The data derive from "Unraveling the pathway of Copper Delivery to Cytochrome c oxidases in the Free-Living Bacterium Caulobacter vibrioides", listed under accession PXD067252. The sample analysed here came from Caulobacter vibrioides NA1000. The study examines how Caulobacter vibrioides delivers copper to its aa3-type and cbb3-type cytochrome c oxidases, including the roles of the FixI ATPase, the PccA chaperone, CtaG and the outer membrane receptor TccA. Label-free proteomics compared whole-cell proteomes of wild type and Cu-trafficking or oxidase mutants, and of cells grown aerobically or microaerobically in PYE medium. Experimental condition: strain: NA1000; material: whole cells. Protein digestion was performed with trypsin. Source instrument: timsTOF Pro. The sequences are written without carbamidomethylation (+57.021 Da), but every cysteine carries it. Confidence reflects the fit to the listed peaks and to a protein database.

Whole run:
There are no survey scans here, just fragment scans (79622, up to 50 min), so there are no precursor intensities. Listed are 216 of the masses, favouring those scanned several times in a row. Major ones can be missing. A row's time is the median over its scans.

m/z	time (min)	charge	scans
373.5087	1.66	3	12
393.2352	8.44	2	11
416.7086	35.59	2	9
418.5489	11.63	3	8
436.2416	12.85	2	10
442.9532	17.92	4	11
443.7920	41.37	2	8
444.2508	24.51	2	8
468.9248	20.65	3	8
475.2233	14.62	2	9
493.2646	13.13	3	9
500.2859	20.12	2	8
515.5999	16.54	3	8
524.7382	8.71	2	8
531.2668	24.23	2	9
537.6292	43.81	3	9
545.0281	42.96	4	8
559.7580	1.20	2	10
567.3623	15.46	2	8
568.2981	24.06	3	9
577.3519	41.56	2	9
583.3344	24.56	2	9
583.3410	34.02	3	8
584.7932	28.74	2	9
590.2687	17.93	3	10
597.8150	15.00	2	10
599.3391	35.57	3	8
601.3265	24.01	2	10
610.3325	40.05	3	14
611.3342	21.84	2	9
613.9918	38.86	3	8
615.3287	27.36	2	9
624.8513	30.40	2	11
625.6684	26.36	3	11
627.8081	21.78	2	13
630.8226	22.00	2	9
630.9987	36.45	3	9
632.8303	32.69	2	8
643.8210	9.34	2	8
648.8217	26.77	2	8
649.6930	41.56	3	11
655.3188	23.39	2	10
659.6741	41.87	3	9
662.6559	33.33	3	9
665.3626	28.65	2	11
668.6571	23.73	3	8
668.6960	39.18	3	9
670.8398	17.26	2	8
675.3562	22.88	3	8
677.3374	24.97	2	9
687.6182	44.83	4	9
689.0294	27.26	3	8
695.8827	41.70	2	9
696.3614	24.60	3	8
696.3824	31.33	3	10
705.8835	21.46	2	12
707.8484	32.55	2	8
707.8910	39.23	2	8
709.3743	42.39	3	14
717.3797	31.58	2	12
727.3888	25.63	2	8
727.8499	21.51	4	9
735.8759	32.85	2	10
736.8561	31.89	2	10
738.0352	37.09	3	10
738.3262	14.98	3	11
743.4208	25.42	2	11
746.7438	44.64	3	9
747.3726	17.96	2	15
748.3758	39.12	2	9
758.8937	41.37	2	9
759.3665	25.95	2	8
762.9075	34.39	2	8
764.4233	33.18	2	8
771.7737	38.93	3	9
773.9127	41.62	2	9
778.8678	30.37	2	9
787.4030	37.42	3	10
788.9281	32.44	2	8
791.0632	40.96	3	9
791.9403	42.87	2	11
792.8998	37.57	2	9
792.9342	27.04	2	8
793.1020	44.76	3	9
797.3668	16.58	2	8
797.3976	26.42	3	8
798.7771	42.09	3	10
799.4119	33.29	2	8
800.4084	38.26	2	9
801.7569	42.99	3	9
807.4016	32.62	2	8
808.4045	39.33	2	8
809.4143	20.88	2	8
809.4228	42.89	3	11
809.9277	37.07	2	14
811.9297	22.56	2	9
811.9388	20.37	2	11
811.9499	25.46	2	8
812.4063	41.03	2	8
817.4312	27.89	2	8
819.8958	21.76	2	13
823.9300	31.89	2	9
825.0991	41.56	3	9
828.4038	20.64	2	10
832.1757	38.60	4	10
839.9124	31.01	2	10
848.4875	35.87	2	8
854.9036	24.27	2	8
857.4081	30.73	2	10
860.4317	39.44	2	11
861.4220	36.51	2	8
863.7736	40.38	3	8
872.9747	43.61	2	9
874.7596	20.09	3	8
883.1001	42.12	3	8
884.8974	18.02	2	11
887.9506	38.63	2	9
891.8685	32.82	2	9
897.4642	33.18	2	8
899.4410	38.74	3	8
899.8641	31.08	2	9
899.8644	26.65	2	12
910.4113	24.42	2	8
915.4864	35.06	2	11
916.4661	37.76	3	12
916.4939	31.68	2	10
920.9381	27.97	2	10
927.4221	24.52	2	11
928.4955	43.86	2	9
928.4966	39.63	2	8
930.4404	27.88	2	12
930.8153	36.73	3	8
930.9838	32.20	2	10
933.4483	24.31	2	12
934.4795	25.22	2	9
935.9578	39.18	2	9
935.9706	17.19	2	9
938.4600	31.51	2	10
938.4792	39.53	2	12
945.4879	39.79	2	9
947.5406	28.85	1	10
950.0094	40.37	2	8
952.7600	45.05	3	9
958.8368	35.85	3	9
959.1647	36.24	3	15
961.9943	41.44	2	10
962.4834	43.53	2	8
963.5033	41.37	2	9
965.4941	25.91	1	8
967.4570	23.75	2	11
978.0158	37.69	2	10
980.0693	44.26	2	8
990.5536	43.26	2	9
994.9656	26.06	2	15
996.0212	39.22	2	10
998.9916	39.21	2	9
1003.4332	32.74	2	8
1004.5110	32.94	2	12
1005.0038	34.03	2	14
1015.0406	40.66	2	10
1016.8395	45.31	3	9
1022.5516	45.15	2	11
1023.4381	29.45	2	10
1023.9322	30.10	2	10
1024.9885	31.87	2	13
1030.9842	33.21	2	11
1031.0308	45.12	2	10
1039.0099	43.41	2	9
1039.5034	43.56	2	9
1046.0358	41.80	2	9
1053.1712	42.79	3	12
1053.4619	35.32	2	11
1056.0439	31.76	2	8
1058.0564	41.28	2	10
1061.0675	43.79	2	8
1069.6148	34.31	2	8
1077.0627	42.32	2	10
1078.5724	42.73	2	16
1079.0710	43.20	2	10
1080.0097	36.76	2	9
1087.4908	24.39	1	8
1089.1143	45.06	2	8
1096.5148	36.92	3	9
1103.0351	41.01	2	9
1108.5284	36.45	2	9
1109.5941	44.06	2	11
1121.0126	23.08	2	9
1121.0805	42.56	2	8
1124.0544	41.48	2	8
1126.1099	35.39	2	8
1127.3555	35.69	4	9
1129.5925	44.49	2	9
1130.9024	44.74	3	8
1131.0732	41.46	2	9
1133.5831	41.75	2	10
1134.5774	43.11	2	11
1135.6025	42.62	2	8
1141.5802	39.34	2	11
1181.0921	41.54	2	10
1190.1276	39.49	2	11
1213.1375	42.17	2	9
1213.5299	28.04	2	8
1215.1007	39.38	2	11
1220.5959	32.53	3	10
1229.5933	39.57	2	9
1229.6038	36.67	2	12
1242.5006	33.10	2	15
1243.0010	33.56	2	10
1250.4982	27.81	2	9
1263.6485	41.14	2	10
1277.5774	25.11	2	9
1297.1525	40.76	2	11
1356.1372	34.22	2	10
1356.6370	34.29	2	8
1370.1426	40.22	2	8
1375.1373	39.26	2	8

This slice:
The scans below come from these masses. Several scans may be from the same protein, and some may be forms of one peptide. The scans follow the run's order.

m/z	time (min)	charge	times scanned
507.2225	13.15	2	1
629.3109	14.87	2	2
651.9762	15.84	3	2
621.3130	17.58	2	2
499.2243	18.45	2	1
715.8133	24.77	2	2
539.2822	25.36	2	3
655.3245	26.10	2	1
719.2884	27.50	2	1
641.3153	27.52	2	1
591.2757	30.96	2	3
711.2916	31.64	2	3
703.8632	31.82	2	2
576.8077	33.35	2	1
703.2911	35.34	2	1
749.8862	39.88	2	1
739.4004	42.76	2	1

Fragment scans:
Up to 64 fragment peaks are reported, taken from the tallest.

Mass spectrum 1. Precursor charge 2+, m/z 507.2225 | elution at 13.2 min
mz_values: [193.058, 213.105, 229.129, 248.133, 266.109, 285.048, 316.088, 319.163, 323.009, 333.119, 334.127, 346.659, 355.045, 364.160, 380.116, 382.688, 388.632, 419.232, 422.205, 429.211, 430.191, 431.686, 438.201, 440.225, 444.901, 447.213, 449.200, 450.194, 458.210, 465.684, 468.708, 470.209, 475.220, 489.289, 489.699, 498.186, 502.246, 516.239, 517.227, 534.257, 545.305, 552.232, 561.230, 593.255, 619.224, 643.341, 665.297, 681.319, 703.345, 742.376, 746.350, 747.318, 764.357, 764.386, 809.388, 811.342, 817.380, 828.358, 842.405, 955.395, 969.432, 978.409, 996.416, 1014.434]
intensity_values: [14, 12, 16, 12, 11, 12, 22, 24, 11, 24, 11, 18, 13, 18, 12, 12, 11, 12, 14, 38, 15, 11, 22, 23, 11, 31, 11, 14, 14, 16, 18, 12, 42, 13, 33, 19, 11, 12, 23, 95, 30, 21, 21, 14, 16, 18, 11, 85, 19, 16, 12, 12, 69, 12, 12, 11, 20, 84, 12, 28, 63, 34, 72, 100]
Peak assignments: 319.163 y3 +DGK; 447.213 y4 +Q; 534.257 y5 +S; 681.319 y6 +F; 828.358 y7 +M[Oxidation]; 333.119 b3 +GQM[Oxidation]; 429.211 y4-H2O; 430.191 y4-NH3; 516.239 y5-H2O; 517.227 y5-NH3; 764.357 y7-CH4SO; 811.342 y7-NH3; 475.220 p-CH4SO^2
Candidate: GQM[Oxidation]FSQDGK, 99%
Protein: Acyl-CoA thioesterase 2 (CCNA_03764, A0A0H3CDZ4)

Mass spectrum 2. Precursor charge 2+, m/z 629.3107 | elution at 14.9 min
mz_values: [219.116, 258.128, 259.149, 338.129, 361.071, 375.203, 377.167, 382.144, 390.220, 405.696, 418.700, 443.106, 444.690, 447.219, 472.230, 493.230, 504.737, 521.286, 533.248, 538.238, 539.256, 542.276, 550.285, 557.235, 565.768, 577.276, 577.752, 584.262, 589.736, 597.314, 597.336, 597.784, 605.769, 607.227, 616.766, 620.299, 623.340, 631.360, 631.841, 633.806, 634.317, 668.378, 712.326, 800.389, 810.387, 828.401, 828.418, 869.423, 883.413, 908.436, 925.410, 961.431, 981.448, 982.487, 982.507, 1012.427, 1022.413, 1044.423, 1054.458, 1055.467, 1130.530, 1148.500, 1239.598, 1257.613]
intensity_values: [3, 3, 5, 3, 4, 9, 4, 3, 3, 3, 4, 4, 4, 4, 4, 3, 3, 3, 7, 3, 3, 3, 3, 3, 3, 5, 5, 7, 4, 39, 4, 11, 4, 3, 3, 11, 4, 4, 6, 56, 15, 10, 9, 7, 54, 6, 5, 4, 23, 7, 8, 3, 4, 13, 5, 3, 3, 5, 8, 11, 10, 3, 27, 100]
Peak assignments: 447.219 y4; 883.413 y8; 982.487 y9 +V; 375.203 b3 +KM[Oxidation]V; 712.326 b6 +SSY; 258.128 b2-H2O; 597.314 p-CH4SO^2; 620.299 p-H2O^2; 1257.613 p
Candidate: KM[Oxidation]VSSYVGENK, 90%
Protein: Succinyl-CoA:3-ketoacid-coenzyme A transferase subunit A (CCNA_00206, A0A0H3C5D7)

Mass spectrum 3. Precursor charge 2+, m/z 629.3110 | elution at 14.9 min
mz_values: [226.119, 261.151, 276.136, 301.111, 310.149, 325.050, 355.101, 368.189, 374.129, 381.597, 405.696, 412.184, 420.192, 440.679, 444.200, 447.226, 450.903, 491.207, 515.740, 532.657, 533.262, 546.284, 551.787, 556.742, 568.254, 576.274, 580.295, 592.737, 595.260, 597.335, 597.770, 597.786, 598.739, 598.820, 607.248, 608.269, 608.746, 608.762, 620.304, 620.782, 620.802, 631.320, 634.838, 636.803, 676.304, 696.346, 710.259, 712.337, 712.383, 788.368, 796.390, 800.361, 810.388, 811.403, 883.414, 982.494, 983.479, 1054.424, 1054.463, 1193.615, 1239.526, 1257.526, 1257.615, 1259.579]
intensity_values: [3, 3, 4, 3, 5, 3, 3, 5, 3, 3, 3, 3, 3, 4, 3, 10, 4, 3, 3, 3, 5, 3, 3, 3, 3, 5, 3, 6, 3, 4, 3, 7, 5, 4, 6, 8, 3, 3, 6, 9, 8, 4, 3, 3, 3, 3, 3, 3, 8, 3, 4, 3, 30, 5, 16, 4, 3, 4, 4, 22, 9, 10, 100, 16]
The same precursor as scan 2 and at about the same time. Shared peaks include scan 2's b6, y4, y8 and y9.
Peak assignments: 261.151 y2 +NK; 447.226 y4 +GE; 546.284 y5 +V; 796.390 y7 +SY; 883.414 y8 +S; 982.494 y9 +V; 276.136 b2 +KM[Oxidation]; 712.337 b6; 811.403 b7 +V; 556.742 y10-NH3^2; 620.304 p-H2O^2; 620.802 p-NH3^2; 1257.615 p
Candidate: KM[Oxidation]VSSYVGENK, 99%
Protein: Succinyl-CoA:3-ketoacid-coenzyme A transferase subunit A (CCNA_00206, A0A0H3C5D7)

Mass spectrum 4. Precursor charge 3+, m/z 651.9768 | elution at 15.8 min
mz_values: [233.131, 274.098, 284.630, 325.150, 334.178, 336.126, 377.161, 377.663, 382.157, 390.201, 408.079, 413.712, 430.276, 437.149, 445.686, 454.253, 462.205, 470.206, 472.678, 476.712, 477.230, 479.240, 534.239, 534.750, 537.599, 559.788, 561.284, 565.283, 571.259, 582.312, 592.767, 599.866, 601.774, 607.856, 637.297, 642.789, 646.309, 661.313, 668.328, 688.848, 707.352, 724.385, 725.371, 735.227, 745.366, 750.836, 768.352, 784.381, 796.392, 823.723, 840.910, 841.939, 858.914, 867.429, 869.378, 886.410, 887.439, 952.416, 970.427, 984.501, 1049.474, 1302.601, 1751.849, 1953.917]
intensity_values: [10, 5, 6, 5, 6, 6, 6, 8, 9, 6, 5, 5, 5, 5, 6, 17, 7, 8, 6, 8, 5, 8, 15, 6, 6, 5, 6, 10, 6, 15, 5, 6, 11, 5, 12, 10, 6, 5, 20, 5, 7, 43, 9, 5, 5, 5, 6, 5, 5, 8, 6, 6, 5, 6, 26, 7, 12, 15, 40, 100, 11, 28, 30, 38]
Peak assignments: 454.253 y4; 582.312 y5 +Q; 724.385 y7 +AA; 887.439 y8 +Y; 984.501 y9 +P; 840.910 y16^2; 1751.849 y17 +A; 274.098 b3 +SDA; 869.378 b9; 970.427 b10 +T; 534.239 b11^2 +P; 750.836 b15^2; 565.283 y5-NH3; 707.352 y7-NH3; 688.848 y13-H2O^2; 796.392 y15-H2O^2; 867.429 y17-H2O^2; 952.416 b10-H2O; 476.712 b10-H2O^2; 1049.474 b11-H2O; 642.789 b13-NH3^2; 646.309 p-NH3^3; 1953.917 p
Candidate: SDAAQSHTATPYAAQAHAR, 90%
Protein: Urea carboxylase-associated protein 2 (CCNA_01903, A0A0H3C8G8)

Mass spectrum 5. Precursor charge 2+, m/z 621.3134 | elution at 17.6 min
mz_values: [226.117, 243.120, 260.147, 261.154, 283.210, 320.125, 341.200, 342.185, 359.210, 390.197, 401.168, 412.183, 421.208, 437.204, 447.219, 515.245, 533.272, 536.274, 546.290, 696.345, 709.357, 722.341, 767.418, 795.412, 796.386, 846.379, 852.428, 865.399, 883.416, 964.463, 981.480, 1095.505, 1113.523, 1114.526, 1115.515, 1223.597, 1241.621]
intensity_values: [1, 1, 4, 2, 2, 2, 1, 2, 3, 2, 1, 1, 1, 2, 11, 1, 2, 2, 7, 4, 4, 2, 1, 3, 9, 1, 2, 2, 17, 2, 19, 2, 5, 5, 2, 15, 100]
Compared with scan 2, this peptide measures about 15.99 Da lighter. The peaks in common include that scan's y4 and y8. Moved by the same mass: scan 2's b3 to 359.210, b6 to 696.345.
Peak assignments: 261.154 y2 +NK; 390.197 y3 +E; 447.219 y4 +G; 546.290 y5 +V; 709.357 y6 +Y; 796.386 y7 +S; 883.416 y8 +S; 1113.523 y10 +MV; 260.147 b2 +KM; 359.210 b3 +V; 533.272 b5 +SS; 696.345 b6 +Y; 795.412 b7 +V; 852.428 b8 +G; 981.480 b9 +E; 1095.505 b10 +N; 865.399 y8-H2O; 243.120 b2-NH3; 341.200 b3-H2O; 342.185 b3-NH3; 964.463 b9-NH3; 1241.621 p; 437.204 VSSY internal; 1114.526 y10 isotope
Candidate: KMVSSYVGENK, 99%
Protein: Succinyl-CoA:3-ketoacid-coenzyme A transferase subunit A (CCNA_00206, A0A0H3C5D7)

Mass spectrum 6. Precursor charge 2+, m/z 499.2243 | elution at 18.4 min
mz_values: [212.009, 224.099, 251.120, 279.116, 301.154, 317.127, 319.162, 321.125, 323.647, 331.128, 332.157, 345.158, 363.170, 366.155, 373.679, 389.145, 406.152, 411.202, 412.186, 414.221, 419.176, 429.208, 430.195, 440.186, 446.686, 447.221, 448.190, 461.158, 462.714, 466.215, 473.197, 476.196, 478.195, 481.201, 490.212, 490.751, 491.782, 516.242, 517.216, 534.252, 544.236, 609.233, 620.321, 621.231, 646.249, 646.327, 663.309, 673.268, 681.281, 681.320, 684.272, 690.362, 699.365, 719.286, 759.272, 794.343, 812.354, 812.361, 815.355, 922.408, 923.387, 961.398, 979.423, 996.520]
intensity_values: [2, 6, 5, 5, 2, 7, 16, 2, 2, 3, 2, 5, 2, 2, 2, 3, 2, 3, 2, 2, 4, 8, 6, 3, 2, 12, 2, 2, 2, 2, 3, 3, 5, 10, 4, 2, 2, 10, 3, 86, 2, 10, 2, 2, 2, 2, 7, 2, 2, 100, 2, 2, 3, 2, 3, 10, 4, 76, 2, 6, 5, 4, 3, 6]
Compared with scan 1, the neutral mass is about 16.00 Da lighter. Shared peaks include that scan's y3, y4, y5 and y6. Shifted by that mass: scan 1's b3 to 317.127, y7 to 812.361.
Peak assignments: 319.162 y3 +DGK; 447.221 y4 +Q; 534.252 y5 +S; 681.320 y6 +F; 812.361 y7 +M; 317.127 b3 +GQM; 301.154 y3-H2O; 429.208 y4-H2O; 430.195 y4-NH3; 516.242 y5-H2O; 663.309 y6-H2O; 332.157 y6-H2O^2; 794.343 y7-H2O; 922.408 y8-H2O; 923.387 y8-NH3; 251.120 MF-CO internal; 279.116 MF internal; 331.128 SQD internal; 478.195 FSQD internal
Candidate: GQMFSQDGK, 99%
Protein: Acyl-CoA thioesterase 2 (CCNA_03764, A0A0H3CDZ4)

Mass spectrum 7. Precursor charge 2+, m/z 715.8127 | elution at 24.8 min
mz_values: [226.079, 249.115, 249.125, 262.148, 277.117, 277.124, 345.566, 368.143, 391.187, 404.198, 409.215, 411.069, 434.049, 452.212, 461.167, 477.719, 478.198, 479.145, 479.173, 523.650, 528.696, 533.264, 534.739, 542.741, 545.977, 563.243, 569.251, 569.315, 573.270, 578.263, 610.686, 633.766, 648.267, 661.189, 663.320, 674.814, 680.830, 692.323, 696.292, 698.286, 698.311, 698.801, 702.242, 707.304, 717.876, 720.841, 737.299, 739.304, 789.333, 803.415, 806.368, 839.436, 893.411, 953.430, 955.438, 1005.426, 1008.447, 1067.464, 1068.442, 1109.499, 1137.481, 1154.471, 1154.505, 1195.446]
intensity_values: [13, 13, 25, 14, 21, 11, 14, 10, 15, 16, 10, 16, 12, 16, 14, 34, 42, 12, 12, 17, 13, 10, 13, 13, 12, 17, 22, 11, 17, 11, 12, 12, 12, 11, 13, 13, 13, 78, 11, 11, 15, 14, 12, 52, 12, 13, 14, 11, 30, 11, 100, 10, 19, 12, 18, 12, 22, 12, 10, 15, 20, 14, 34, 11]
Peak assignments: nothing assigned
Candidate: none found

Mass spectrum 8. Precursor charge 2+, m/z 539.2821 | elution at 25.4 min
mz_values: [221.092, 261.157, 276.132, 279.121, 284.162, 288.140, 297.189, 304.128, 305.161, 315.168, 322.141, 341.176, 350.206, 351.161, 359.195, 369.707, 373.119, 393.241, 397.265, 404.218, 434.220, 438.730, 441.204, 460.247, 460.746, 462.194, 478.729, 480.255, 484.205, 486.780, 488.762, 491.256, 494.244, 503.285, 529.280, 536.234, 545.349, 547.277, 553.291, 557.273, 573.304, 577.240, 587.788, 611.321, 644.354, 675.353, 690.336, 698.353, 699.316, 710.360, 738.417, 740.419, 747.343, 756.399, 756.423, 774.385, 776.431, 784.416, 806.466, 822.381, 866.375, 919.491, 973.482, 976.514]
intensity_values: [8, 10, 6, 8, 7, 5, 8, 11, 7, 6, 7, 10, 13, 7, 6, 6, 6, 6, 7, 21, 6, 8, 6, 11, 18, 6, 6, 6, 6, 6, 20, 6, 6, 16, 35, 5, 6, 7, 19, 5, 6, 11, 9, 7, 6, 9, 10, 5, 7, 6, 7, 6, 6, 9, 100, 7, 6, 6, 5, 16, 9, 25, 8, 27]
Peak assignments: 404.218 y4; 503.285 y5 +V; 350.206 y7^2 +T[Dehydrated]L; 756.423 y8 +G; 919.491 y9 +Y; 460.247 y9^2; 976.514 y10 +G; 488.762 y10^2; 322.141 b3 +TGY; 462.194 b5 +GT[Dehydrated]; 315.168 y3-H2O; 738.417 y8-H2O; 369.707 y8-H2O^2; 480.255 y10-NH3^2; 304.128 b3-H2O; 557.273 b6-H2O; 221.092 GY internal
Candidate: TGYGT[Dehydrated]LVAEGK, 85%
Protein: Succinyl-CoA:3-ketoacid-coenzyme A transferase subunit A (CCNA_00206, A0A0H3C5D7)

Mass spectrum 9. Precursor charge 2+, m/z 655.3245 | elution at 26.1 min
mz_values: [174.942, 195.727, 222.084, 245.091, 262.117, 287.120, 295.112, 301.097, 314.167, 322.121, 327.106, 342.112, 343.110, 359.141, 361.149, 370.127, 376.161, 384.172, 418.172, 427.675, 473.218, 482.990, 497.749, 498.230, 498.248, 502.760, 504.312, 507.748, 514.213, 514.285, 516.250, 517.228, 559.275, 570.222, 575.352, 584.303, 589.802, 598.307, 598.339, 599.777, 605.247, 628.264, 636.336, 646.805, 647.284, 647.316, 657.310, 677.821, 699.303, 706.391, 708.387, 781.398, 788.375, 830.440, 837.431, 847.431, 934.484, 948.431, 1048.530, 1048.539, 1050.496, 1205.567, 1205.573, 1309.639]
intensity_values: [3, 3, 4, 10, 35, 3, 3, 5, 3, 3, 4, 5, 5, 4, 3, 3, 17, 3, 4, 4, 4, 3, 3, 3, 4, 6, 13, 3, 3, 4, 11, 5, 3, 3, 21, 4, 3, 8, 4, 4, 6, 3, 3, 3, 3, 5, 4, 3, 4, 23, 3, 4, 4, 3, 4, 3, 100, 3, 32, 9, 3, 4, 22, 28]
Peak assignments: 504.312 y5; 575.352 y6 +A; 706.391 y7 +M; 837.431 y8 +M; 934.484 y9 +P; 1048.530 y10 +N; 598.307 y11^2 +F; 262.117 b2 +NF; 376.161 b3 +N; 473.218 b4 +P; 516.250 y10-NH3^2; 245.091 b2-NH3; 359.141 b3-NH3; 646.805 p-NH3^2; 1309.639 p
Candidate: NFNPMMATAGKK, 99%
Protein: Succinyl-CoA:3-ketoacid-coenzyme A transferase subunit A (CCNA_00206, A0A0H3C5D7)

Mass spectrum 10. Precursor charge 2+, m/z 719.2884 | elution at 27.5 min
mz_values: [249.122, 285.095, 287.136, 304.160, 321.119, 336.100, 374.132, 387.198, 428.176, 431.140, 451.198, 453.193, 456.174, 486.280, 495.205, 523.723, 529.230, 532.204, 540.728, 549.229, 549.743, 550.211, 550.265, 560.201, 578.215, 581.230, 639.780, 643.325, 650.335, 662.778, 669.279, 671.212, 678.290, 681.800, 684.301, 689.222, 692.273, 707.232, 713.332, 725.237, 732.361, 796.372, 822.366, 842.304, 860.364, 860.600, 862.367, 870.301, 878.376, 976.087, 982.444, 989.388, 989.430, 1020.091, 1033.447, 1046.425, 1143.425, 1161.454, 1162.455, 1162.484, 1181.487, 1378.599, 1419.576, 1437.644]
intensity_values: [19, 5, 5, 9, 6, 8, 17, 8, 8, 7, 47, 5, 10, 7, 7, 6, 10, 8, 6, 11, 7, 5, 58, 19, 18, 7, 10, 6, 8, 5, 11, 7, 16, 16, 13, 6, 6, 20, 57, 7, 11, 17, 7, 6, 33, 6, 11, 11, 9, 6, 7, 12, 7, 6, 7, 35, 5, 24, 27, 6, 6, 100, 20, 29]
Peak assignments: 304.160 y2 +ER; 451.198 y3 +M[Oxidation]; 550.265 y4 +V; 713.332 y5 +Y; 860.364 y6 +M[Oxidation]; 495.205 y7^2 +E; 1046.425 y8 +G; 523.723 y8^2; 1161.454 y9 +D; 581.230 y9^2; 578.215 b5; 725.237 b6 +M[Oxidation]; 287.136 y2-NH3; 387.198 y3-CH4SO; 1143.425 y9-H2O; 549.229 y9-CH4SO^2; 374.132 b3-H2O; 560.201 b5-H2O; 707.232 b6-H2O; 870.301 b7-H2O; 249.122 a2; 550.211 a5; 1162.455 y9 isotope
Candidate: EFDGEM[Oxidation]YVM[Oxidation]ER, 99%
Protein: Succinyl-CoA:3-ketoacid-coenzyme A transferase subunit A (CCNA_00206, A0A0H3C5D7)

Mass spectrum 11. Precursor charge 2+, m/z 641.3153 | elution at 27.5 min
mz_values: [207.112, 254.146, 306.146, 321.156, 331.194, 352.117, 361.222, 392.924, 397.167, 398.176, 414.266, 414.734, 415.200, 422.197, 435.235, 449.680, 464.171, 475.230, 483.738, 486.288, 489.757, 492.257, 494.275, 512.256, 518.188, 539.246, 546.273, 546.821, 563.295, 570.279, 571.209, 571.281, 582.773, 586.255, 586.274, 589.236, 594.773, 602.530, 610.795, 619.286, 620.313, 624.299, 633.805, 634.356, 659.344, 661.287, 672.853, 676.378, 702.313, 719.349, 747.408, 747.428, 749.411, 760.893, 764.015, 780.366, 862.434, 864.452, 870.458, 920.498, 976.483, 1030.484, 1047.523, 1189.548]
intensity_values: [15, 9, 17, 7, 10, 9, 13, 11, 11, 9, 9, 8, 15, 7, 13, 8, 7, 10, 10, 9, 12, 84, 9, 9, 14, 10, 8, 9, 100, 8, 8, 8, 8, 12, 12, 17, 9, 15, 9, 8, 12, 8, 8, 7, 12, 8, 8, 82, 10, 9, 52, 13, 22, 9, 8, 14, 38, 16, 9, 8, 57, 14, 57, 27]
Peak assignments: 435.235 y3 +PYR; 492.257 y4 +G; 563.295 y5 +A; 676.378 y6 +L; 747.408 y7 +A; 862.434 y8 +D; 976.483 y9 +N; 1047.523 y10 +A; 306.146 b3 +AYA; 321.156 y2-NH3; 475.230 y4-NH3; 546.273 y5-NH3; 659.344 y6-NH3; 1030.484 y10-NH3; 518.188 b5-NH3; 702.313 b7-NH3; 207.112 a2
Candidate: AYANDALAGPYR, 99%
Protein: Nucleoside/nucleotide kinase (CCNA_03004, A0A0H3CC04)

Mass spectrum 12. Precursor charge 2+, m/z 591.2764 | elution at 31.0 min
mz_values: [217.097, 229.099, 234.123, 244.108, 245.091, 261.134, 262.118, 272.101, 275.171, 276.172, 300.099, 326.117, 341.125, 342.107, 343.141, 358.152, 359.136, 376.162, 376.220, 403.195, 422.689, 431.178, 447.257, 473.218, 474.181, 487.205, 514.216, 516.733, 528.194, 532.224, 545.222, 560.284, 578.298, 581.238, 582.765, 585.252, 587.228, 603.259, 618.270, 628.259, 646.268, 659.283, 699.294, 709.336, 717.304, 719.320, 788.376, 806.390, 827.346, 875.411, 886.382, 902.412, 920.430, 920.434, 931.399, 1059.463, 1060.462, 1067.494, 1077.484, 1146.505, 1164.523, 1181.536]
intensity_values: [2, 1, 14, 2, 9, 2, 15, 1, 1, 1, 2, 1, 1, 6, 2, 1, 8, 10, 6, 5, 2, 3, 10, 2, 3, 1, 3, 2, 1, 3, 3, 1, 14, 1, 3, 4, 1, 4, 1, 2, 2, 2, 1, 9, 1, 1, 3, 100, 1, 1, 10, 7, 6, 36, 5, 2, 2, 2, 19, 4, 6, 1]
Compared with scan 9, this peptide measures about 128.10 Da lighter. Shared peaks include that scan's b2, b3 and b4. Shifted by that mass: that scan's y5 to 376.220 (y4 here), y6 to 447.257 (y5 here), y7 to 578.298 (y6 here), y8 to 709.336 (y7 here), y9 to 806.390 (y8 here).
Peak assignments: 275.171 y3 +AGK; 376.220 y4 +T; 447.257 y5 +A; 578.298 y6 +M; 709.336 y7 +M; 806.390 y8 +P; 920.434 y9 +N; 1067.494 y10 +F; 262.118 b2 +NF; 376.162 b3 +N; 473.218 b4 +P; 560.284 y6-H2O; 788.376 y8-H2O; 244.108 b2-H2O; 245.091 b2-NH3; 358.152 b3-H2O; 359.136 b3-NH3; 587.228 b5-NH3; 234.123 a2; 582.765 p-NH3^2; 229.099 PM internal; 343.141 NPM internal; 431.178 PMMA internal; 474.181 NPMM internal; 532.224 PMMAT internal; 603.259 PMMATA internal
Candidate: NFNPMMATAGK, 99%
Protein: Succinyl-CoA:3-ketoacid-coenzyme A transferase subunit A (CCNA_00206, A0A0H3C5D7)

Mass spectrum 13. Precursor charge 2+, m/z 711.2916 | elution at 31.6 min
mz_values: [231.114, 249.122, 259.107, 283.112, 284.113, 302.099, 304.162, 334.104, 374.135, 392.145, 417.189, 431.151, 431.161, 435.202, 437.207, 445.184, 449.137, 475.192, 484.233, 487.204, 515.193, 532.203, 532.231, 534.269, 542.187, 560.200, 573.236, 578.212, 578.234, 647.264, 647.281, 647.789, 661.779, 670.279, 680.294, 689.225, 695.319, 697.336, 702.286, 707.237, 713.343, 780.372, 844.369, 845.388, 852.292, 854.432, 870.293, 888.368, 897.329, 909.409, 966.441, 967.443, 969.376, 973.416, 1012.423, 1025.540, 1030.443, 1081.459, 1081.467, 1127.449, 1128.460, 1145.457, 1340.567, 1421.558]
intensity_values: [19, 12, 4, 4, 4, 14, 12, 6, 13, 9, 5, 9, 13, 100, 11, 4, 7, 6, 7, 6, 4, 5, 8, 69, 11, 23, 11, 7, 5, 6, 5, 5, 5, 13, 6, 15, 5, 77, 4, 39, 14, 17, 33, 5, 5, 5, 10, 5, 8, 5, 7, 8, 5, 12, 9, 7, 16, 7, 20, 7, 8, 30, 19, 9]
Relative to scan 10, this peptide measures about 15.99 Da lighter. Recurring here: that scan's b5 and y2. Moved by the same mass, divided by the ion's charge: that scan's y3 to 435.202, y4 to 534.269, y5 to 697.336, y6 to 844.369, y7^2 to 487.204.
Peak assignments: 304.162 y2 +ER; 435.202 y3 +M; 534.269 y4 +V; 697.336 y5 +Y; 844.369 y6 +M[Oxidation]; 973.416 y7 +E; 487.204 y7^2; 1030.443 y8 +G; 1145.457 y9 +D; 573.236 y9^2; 392.145 b3 +EFD; 578.212 b5 +GE; 417.189 y3-H2O; 780.372 y6-CH4SO; 909.409 y7-CH4SO; 966.441 y8-CH4SO; 1012.423 y8-H2O; 1081.467 y9-CH4SO; 1127.449 y9-H2O; 259.107 b2-H2O; 374.135 b3-H2O; 431.151 b4-H2O; 560.200 b5-H2O; 707.237 b6-H2O; 870.293 b7-H2O; 969.376 b8-H2O; 249.122 a2; 702.286 p-H2O^2; 302.099 DGE internal; 449.137 DGEM[Oxidation] internal; 967.443 y8-CH4SO isotope; 1128.460 y9-H2O isotope
Candidate: EFDGEM[Oxidation]YVMER, 99%
Protein: Succinyl-CoA:3-ketoacid-coenzyme A transferase subunit A (CCNA_00206, A0A0H3C5D7)

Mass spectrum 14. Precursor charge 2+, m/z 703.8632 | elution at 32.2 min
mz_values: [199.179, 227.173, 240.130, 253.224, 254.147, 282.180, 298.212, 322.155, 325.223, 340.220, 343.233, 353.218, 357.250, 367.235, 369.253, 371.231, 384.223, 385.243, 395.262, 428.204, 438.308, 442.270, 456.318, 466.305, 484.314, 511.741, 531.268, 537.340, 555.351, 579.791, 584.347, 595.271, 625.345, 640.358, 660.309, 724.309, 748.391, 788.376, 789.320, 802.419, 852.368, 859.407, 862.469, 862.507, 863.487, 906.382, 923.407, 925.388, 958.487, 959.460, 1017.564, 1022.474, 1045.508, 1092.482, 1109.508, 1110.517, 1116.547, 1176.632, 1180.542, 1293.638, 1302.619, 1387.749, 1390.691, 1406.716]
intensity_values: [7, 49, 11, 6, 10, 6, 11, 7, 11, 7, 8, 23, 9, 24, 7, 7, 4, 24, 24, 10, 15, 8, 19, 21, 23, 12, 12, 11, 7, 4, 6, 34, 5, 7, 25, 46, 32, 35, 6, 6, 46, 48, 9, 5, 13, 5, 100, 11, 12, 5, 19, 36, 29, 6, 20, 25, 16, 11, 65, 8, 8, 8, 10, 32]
Peak assignments: 322.155 y2 +M[Oxidation]R; 595.271 y4 +CL; 724.309 y5 +E; 852.368 y6 +Q; 923.407 y7 +A; 1022.474 y8 +V; 511.741 y8^2; 1109.508 y9 +S; 1180.542 y10 +A; 1293.638 y11 +L; 227.173 b2 +LL; 298.212 b3 +A; 385.243 b4 +S; 484.314 b5 +V; 555.351 b6 +A; 531.268 y4-CH4SO; 660.309 y5-CH4SO; 788.376 y6-CH4SO; 859.407 y7-CH4SO; 906.382 y7-NH3; 1045.508 y9-CH4SO; 1092.482 y9-NH3; 1116.547 y10-CH4SO; 367.235 b4-H2O; 466.305 b5-H2O; 537.340 b6-H2O; 199.179 a2; 357.250 a4; 456.318 a5; 1406.716 p; 371.231 LASV internal; 1110.517 y9 isotope
Candidate: LLASVAQECLM[Oxidation]R, 99%
Protein: Acyl-CoA thioesterase 2 (CCNA_03764, A0A0H3CDZ4)

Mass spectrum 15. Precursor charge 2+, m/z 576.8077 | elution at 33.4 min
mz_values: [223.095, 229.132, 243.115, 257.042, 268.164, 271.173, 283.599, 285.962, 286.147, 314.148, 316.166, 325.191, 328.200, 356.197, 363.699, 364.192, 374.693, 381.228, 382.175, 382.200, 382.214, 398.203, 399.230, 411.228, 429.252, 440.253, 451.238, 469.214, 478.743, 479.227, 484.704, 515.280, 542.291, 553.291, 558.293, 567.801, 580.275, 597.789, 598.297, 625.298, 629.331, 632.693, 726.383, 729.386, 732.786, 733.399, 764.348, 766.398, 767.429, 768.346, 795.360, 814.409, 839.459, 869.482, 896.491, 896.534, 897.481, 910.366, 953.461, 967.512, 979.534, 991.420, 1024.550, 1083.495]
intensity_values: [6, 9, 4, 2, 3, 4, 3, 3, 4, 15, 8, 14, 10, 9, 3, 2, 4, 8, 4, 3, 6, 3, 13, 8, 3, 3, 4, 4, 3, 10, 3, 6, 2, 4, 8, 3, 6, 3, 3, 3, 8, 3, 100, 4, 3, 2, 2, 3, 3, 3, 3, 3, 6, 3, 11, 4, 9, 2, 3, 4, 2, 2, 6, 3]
Peak assignments: 411.228 y3 +YTK; 558.293 y4 +F; 629.331 y5 +A; 726.383 y6 +P; 363.699 y6^2; 839.459 y7 +I; 896.491 y8 +G; 1024.550 y10 +GA; 314.148 b5; 567.801 p-H2O^2; 316.166 PAF internal; 382.175 AFY internal; 429.252 IPAF internal; 479.227 PAFY internal; 580.275 PAFYT internal
Candidate: AGGAGIPAFYTK, 99%
Protein: a variant or close relative of Succinyl-CoA:3-ketoacid-coenzyme A transferase subunit A (CCNA_00206, A0A0H3C5D7)

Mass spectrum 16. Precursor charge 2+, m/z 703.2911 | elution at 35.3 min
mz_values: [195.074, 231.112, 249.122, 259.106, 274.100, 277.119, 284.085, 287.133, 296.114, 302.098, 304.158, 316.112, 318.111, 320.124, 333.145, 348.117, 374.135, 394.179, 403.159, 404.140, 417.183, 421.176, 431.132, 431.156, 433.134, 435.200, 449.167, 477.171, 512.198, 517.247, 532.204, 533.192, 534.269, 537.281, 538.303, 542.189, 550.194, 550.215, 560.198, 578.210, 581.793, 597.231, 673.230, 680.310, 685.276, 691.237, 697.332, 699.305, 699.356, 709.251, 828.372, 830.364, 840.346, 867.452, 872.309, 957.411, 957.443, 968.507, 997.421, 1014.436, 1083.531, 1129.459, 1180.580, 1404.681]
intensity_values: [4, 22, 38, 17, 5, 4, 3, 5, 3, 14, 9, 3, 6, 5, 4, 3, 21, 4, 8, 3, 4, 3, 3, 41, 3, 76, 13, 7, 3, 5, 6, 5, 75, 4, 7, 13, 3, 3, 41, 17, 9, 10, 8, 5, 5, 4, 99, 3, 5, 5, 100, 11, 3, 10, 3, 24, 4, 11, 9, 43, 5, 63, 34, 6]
Compared with scan 13, the neutral mass is about 16.00 Da lighter. Recurring here: that scan's b5, y2, y3, y4 and y5. Shifted by that mass: that scan's y6 to 828.372, y7 to 957.411, y8 to 1014.436, y9 to 1129.459.
Peak assignments: 304.158 y2 +ER; 435.200 y3 +M; 534.269 y4 +V; 697.332 y5 +Y; 828.372 y6 +M; 957.411 y7 +E; 1014.436 y8 +G; 1129.459 y9 +D; 277.119 b2 +EF; 449.167 b4 +DG; 578.210 b5 +E; 709.251 b6 +M; 872.309 b7 +Y; 287.133 y2-NH3; 517.247 y4-NH3; 680.310 y5-NH3; 997.421 y8-NH3; 259.106 b2-H2O; 374.135 b3-H2O; 431.156 b4-H2O; 560.198 b5-H2O; 691.237 b6-H2O; 249.122 a2; 550.215 a5; 284.085 DGE-H2O internal; 302.098 DGE internal; 318.111 GEM internal; 320.124 FDG internal; 394.179 MYV internal; 433.134 DGEM internal
Candidate: EFDGEMYVMER, 99%
Protein: Succinyl-CoA:3-ketoacid-coenzyme A transferase subunit A (CCNA_00206, A0A0H3C5D7)

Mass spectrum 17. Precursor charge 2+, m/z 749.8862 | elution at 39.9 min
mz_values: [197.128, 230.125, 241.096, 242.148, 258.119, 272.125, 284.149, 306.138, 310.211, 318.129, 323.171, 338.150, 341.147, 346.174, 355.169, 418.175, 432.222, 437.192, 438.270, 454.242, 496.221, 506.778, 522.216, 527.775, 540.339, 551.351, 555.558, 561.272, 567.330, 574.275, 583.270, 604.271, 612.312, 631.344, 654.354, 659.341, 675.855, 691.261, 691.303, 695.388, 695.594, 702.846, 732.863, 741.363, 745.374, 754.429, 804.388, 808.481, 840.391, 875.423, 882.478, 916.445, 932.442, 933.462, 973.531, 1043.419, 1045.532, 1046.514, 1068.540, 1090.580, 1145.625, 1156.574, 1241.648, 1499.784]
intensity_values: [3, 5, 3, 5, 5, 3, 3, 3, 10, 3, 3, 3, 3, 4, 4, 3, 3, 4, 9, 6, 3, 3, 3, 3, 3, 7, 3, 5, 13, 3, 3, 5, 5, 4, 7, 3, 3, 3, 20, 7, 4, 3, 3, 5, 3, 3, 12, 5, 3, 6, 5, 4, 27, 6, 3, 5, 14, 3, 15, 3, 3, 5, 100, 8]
Peak assignments: 432.222 y4; 604.271 y6 +GD; 691.303 y7 +S; 804.388 y8 +L; 875.423 y9 +A; 932.442 y10 +G; 1045.532 y11 +L; 1241.648 y13 +PV; 454.242 b4; 567.330 b5 +L; 695.388 b7 +GA; 808.481 b8 +L; 230.125 a2; 197.128 PV internal; 310.211 PVL internal; 438.270 PVLGA internal
Candidate: WAPVLGALSGDEGAR, 99%
Protein: Molybdopterin-guanine dinucleotide biosynthesis protein A (CCNA_00019, A0A0H3C2J2)

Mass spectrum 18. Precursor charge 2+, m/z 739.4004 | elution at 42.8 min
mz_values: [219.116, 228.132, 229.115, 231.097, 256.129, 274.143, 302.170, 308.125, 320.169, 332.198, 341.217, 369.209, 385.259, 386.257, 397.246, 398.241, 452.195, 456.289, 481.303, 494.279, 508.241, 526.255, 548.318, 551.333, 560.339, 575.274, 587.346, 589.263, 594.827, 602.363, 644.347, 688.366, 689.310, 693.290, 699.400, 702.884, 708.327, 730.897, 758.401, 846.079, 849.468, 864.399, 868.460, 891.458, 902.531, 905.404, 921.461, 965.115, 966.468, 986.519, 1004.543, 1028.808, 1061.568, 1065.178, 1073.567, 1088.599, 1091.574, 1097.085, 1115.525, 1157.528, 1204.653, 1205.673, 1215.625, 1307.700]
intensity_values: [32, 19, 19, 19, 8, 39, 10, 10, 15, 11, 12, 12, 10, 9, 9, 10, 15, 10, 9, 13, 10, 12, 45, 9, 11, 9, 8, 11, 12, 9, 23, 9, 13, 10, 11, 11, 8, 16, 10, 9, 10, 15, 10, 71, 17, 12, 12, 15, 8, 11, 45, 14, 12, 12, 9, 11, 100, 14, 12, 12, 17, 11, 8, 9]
Peak assignments: 385.259 y3 +LPR; 548.318 y4 +Y; 891.458 y7 +DDL; 1004.543 y8 +L; 1091.574 y9 +S; 1204.653 y10 +L; 274.143 b3 +TAT; 587.346 b6 +LSL; 986.519 y8-H2O; 1073.567 y9-H2O; 644.347 y11-H2O^2; 256.129 b3-H2O; 369.209 b4-H2O; 730.897 p-NH3^2; 302.170 TLS internal
Candidate: TATLSLDDLYLPR, 99%
Protein: Nucleoside/nucleotide kinase (CCNA_03004, A0A0H3CC04)

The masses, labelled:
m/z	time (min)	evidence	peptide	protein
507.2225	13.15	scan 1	GQM[Oxidation]FSQDGK	Acyl-CoA thioesterase 2 (A0A0H3CDZ4)
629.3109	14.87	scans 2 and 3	KM[Oxidation]VSSYVGENK	Succinyl-CoA:3-ketoacid-coenzyme A transferase subunit A (A0A0H3C5D7)
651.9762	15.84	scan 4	SDAAQSHTATPYAAQAHAR	Urea carboxylase-associated protein 2 (A0A0H3C8G8)
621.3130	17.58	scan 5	KMVSSYVGENK	Succinyl-CoA:3-ketoacid-coenzyme A transferase subunit A (A0A0H3C5D7)
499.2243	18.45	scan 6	GQMFSQDGK	Acyl-CoA thioesterase 2 (A0A0H3CDZ4)
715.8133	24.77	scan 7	unknown	-
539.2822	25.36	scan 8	TGYGT[Dehydrated]LVAEGK	Succinyl-CoA:3-ketoacid-coenzyme A transferase subunit A (A0A0H3C5D7)
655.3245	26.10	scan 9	NFNPMMATAGKK	Succinyl-CoA:3-ketoacid-coenzyme A transferase subunit A (A0A0H3C5D7)
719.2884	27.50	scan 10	EFDGEM[Oxidation]YVM[Oxidation]ER	Succinyl-CoA:3-ketoacid-coenzyme A transferase subunit A (A0A0H3C5D7)
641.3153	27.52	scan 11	AYANDALAGPYR	Nucleoside/nucleotide kinase (A0A0H3CC04)
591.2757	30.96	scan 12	NFNPMMATAGK	Succinyl-CoA:3-ketoacid-coenzyme A transferase subunit A (A0A0H3C5D7)
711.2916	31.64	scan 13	EFDGEM[Oxidation]YVMER	Succinyl-CoA:3-ketoacid-coenzyme A transferase subunit A (A0A0H3C5D7)
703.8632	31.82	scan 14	LLASVAQECLM[Oxidation]R	Acyl-CoA thioesterase 2 (A0A0H3CDZ4)
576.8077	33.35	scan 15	AGGAGIPAFYTK	a variant or close relative of Succinyl-CoA:3-ketoacid-coenzyme A transferase subunit A (A0A0H3C5D7)
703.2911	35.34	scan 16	EFDGEMYVMER	Succinyl-CoA:3-ketoacid-coenzyme A transferase subunit A (A0A0H3C5D7)
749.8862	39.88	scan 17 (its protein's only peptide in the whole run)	WAPVLGALSGDEGAR	Molybdopterin-guanine dinucleotide biosynthesis protein A (A0A0H3C2J2) (rests on one peptide)
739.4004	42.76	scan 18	TATLSLDDLYLPR	Nucleoside/nucleotide kinase (A0A0H3CC04)

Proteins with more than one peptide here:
- Scans 1, 6 and 14: 2 peptides of Acyl-CoA thioesterase 2 (CCNA_03764, A0A0H3CDZ4). These scans cover residues 261-281 of its 284 residues.
- Scans 2, 3, 5, 8, 9, 10, 12, 13, 15 and 16: 6 peptides of Succinyl-CoA:3-ketoacid-coenzyme A transferase subunit A (CCNA_00206, A0A0H3C5D7) or of its close relatives.
- Scans 11 and 18: 2 peptides of Nucleoside/nucleotide kinase (CCNA_03004, A0A0H3CC04). These scans cover residues 81-93 and 198-209 of its 300 residues.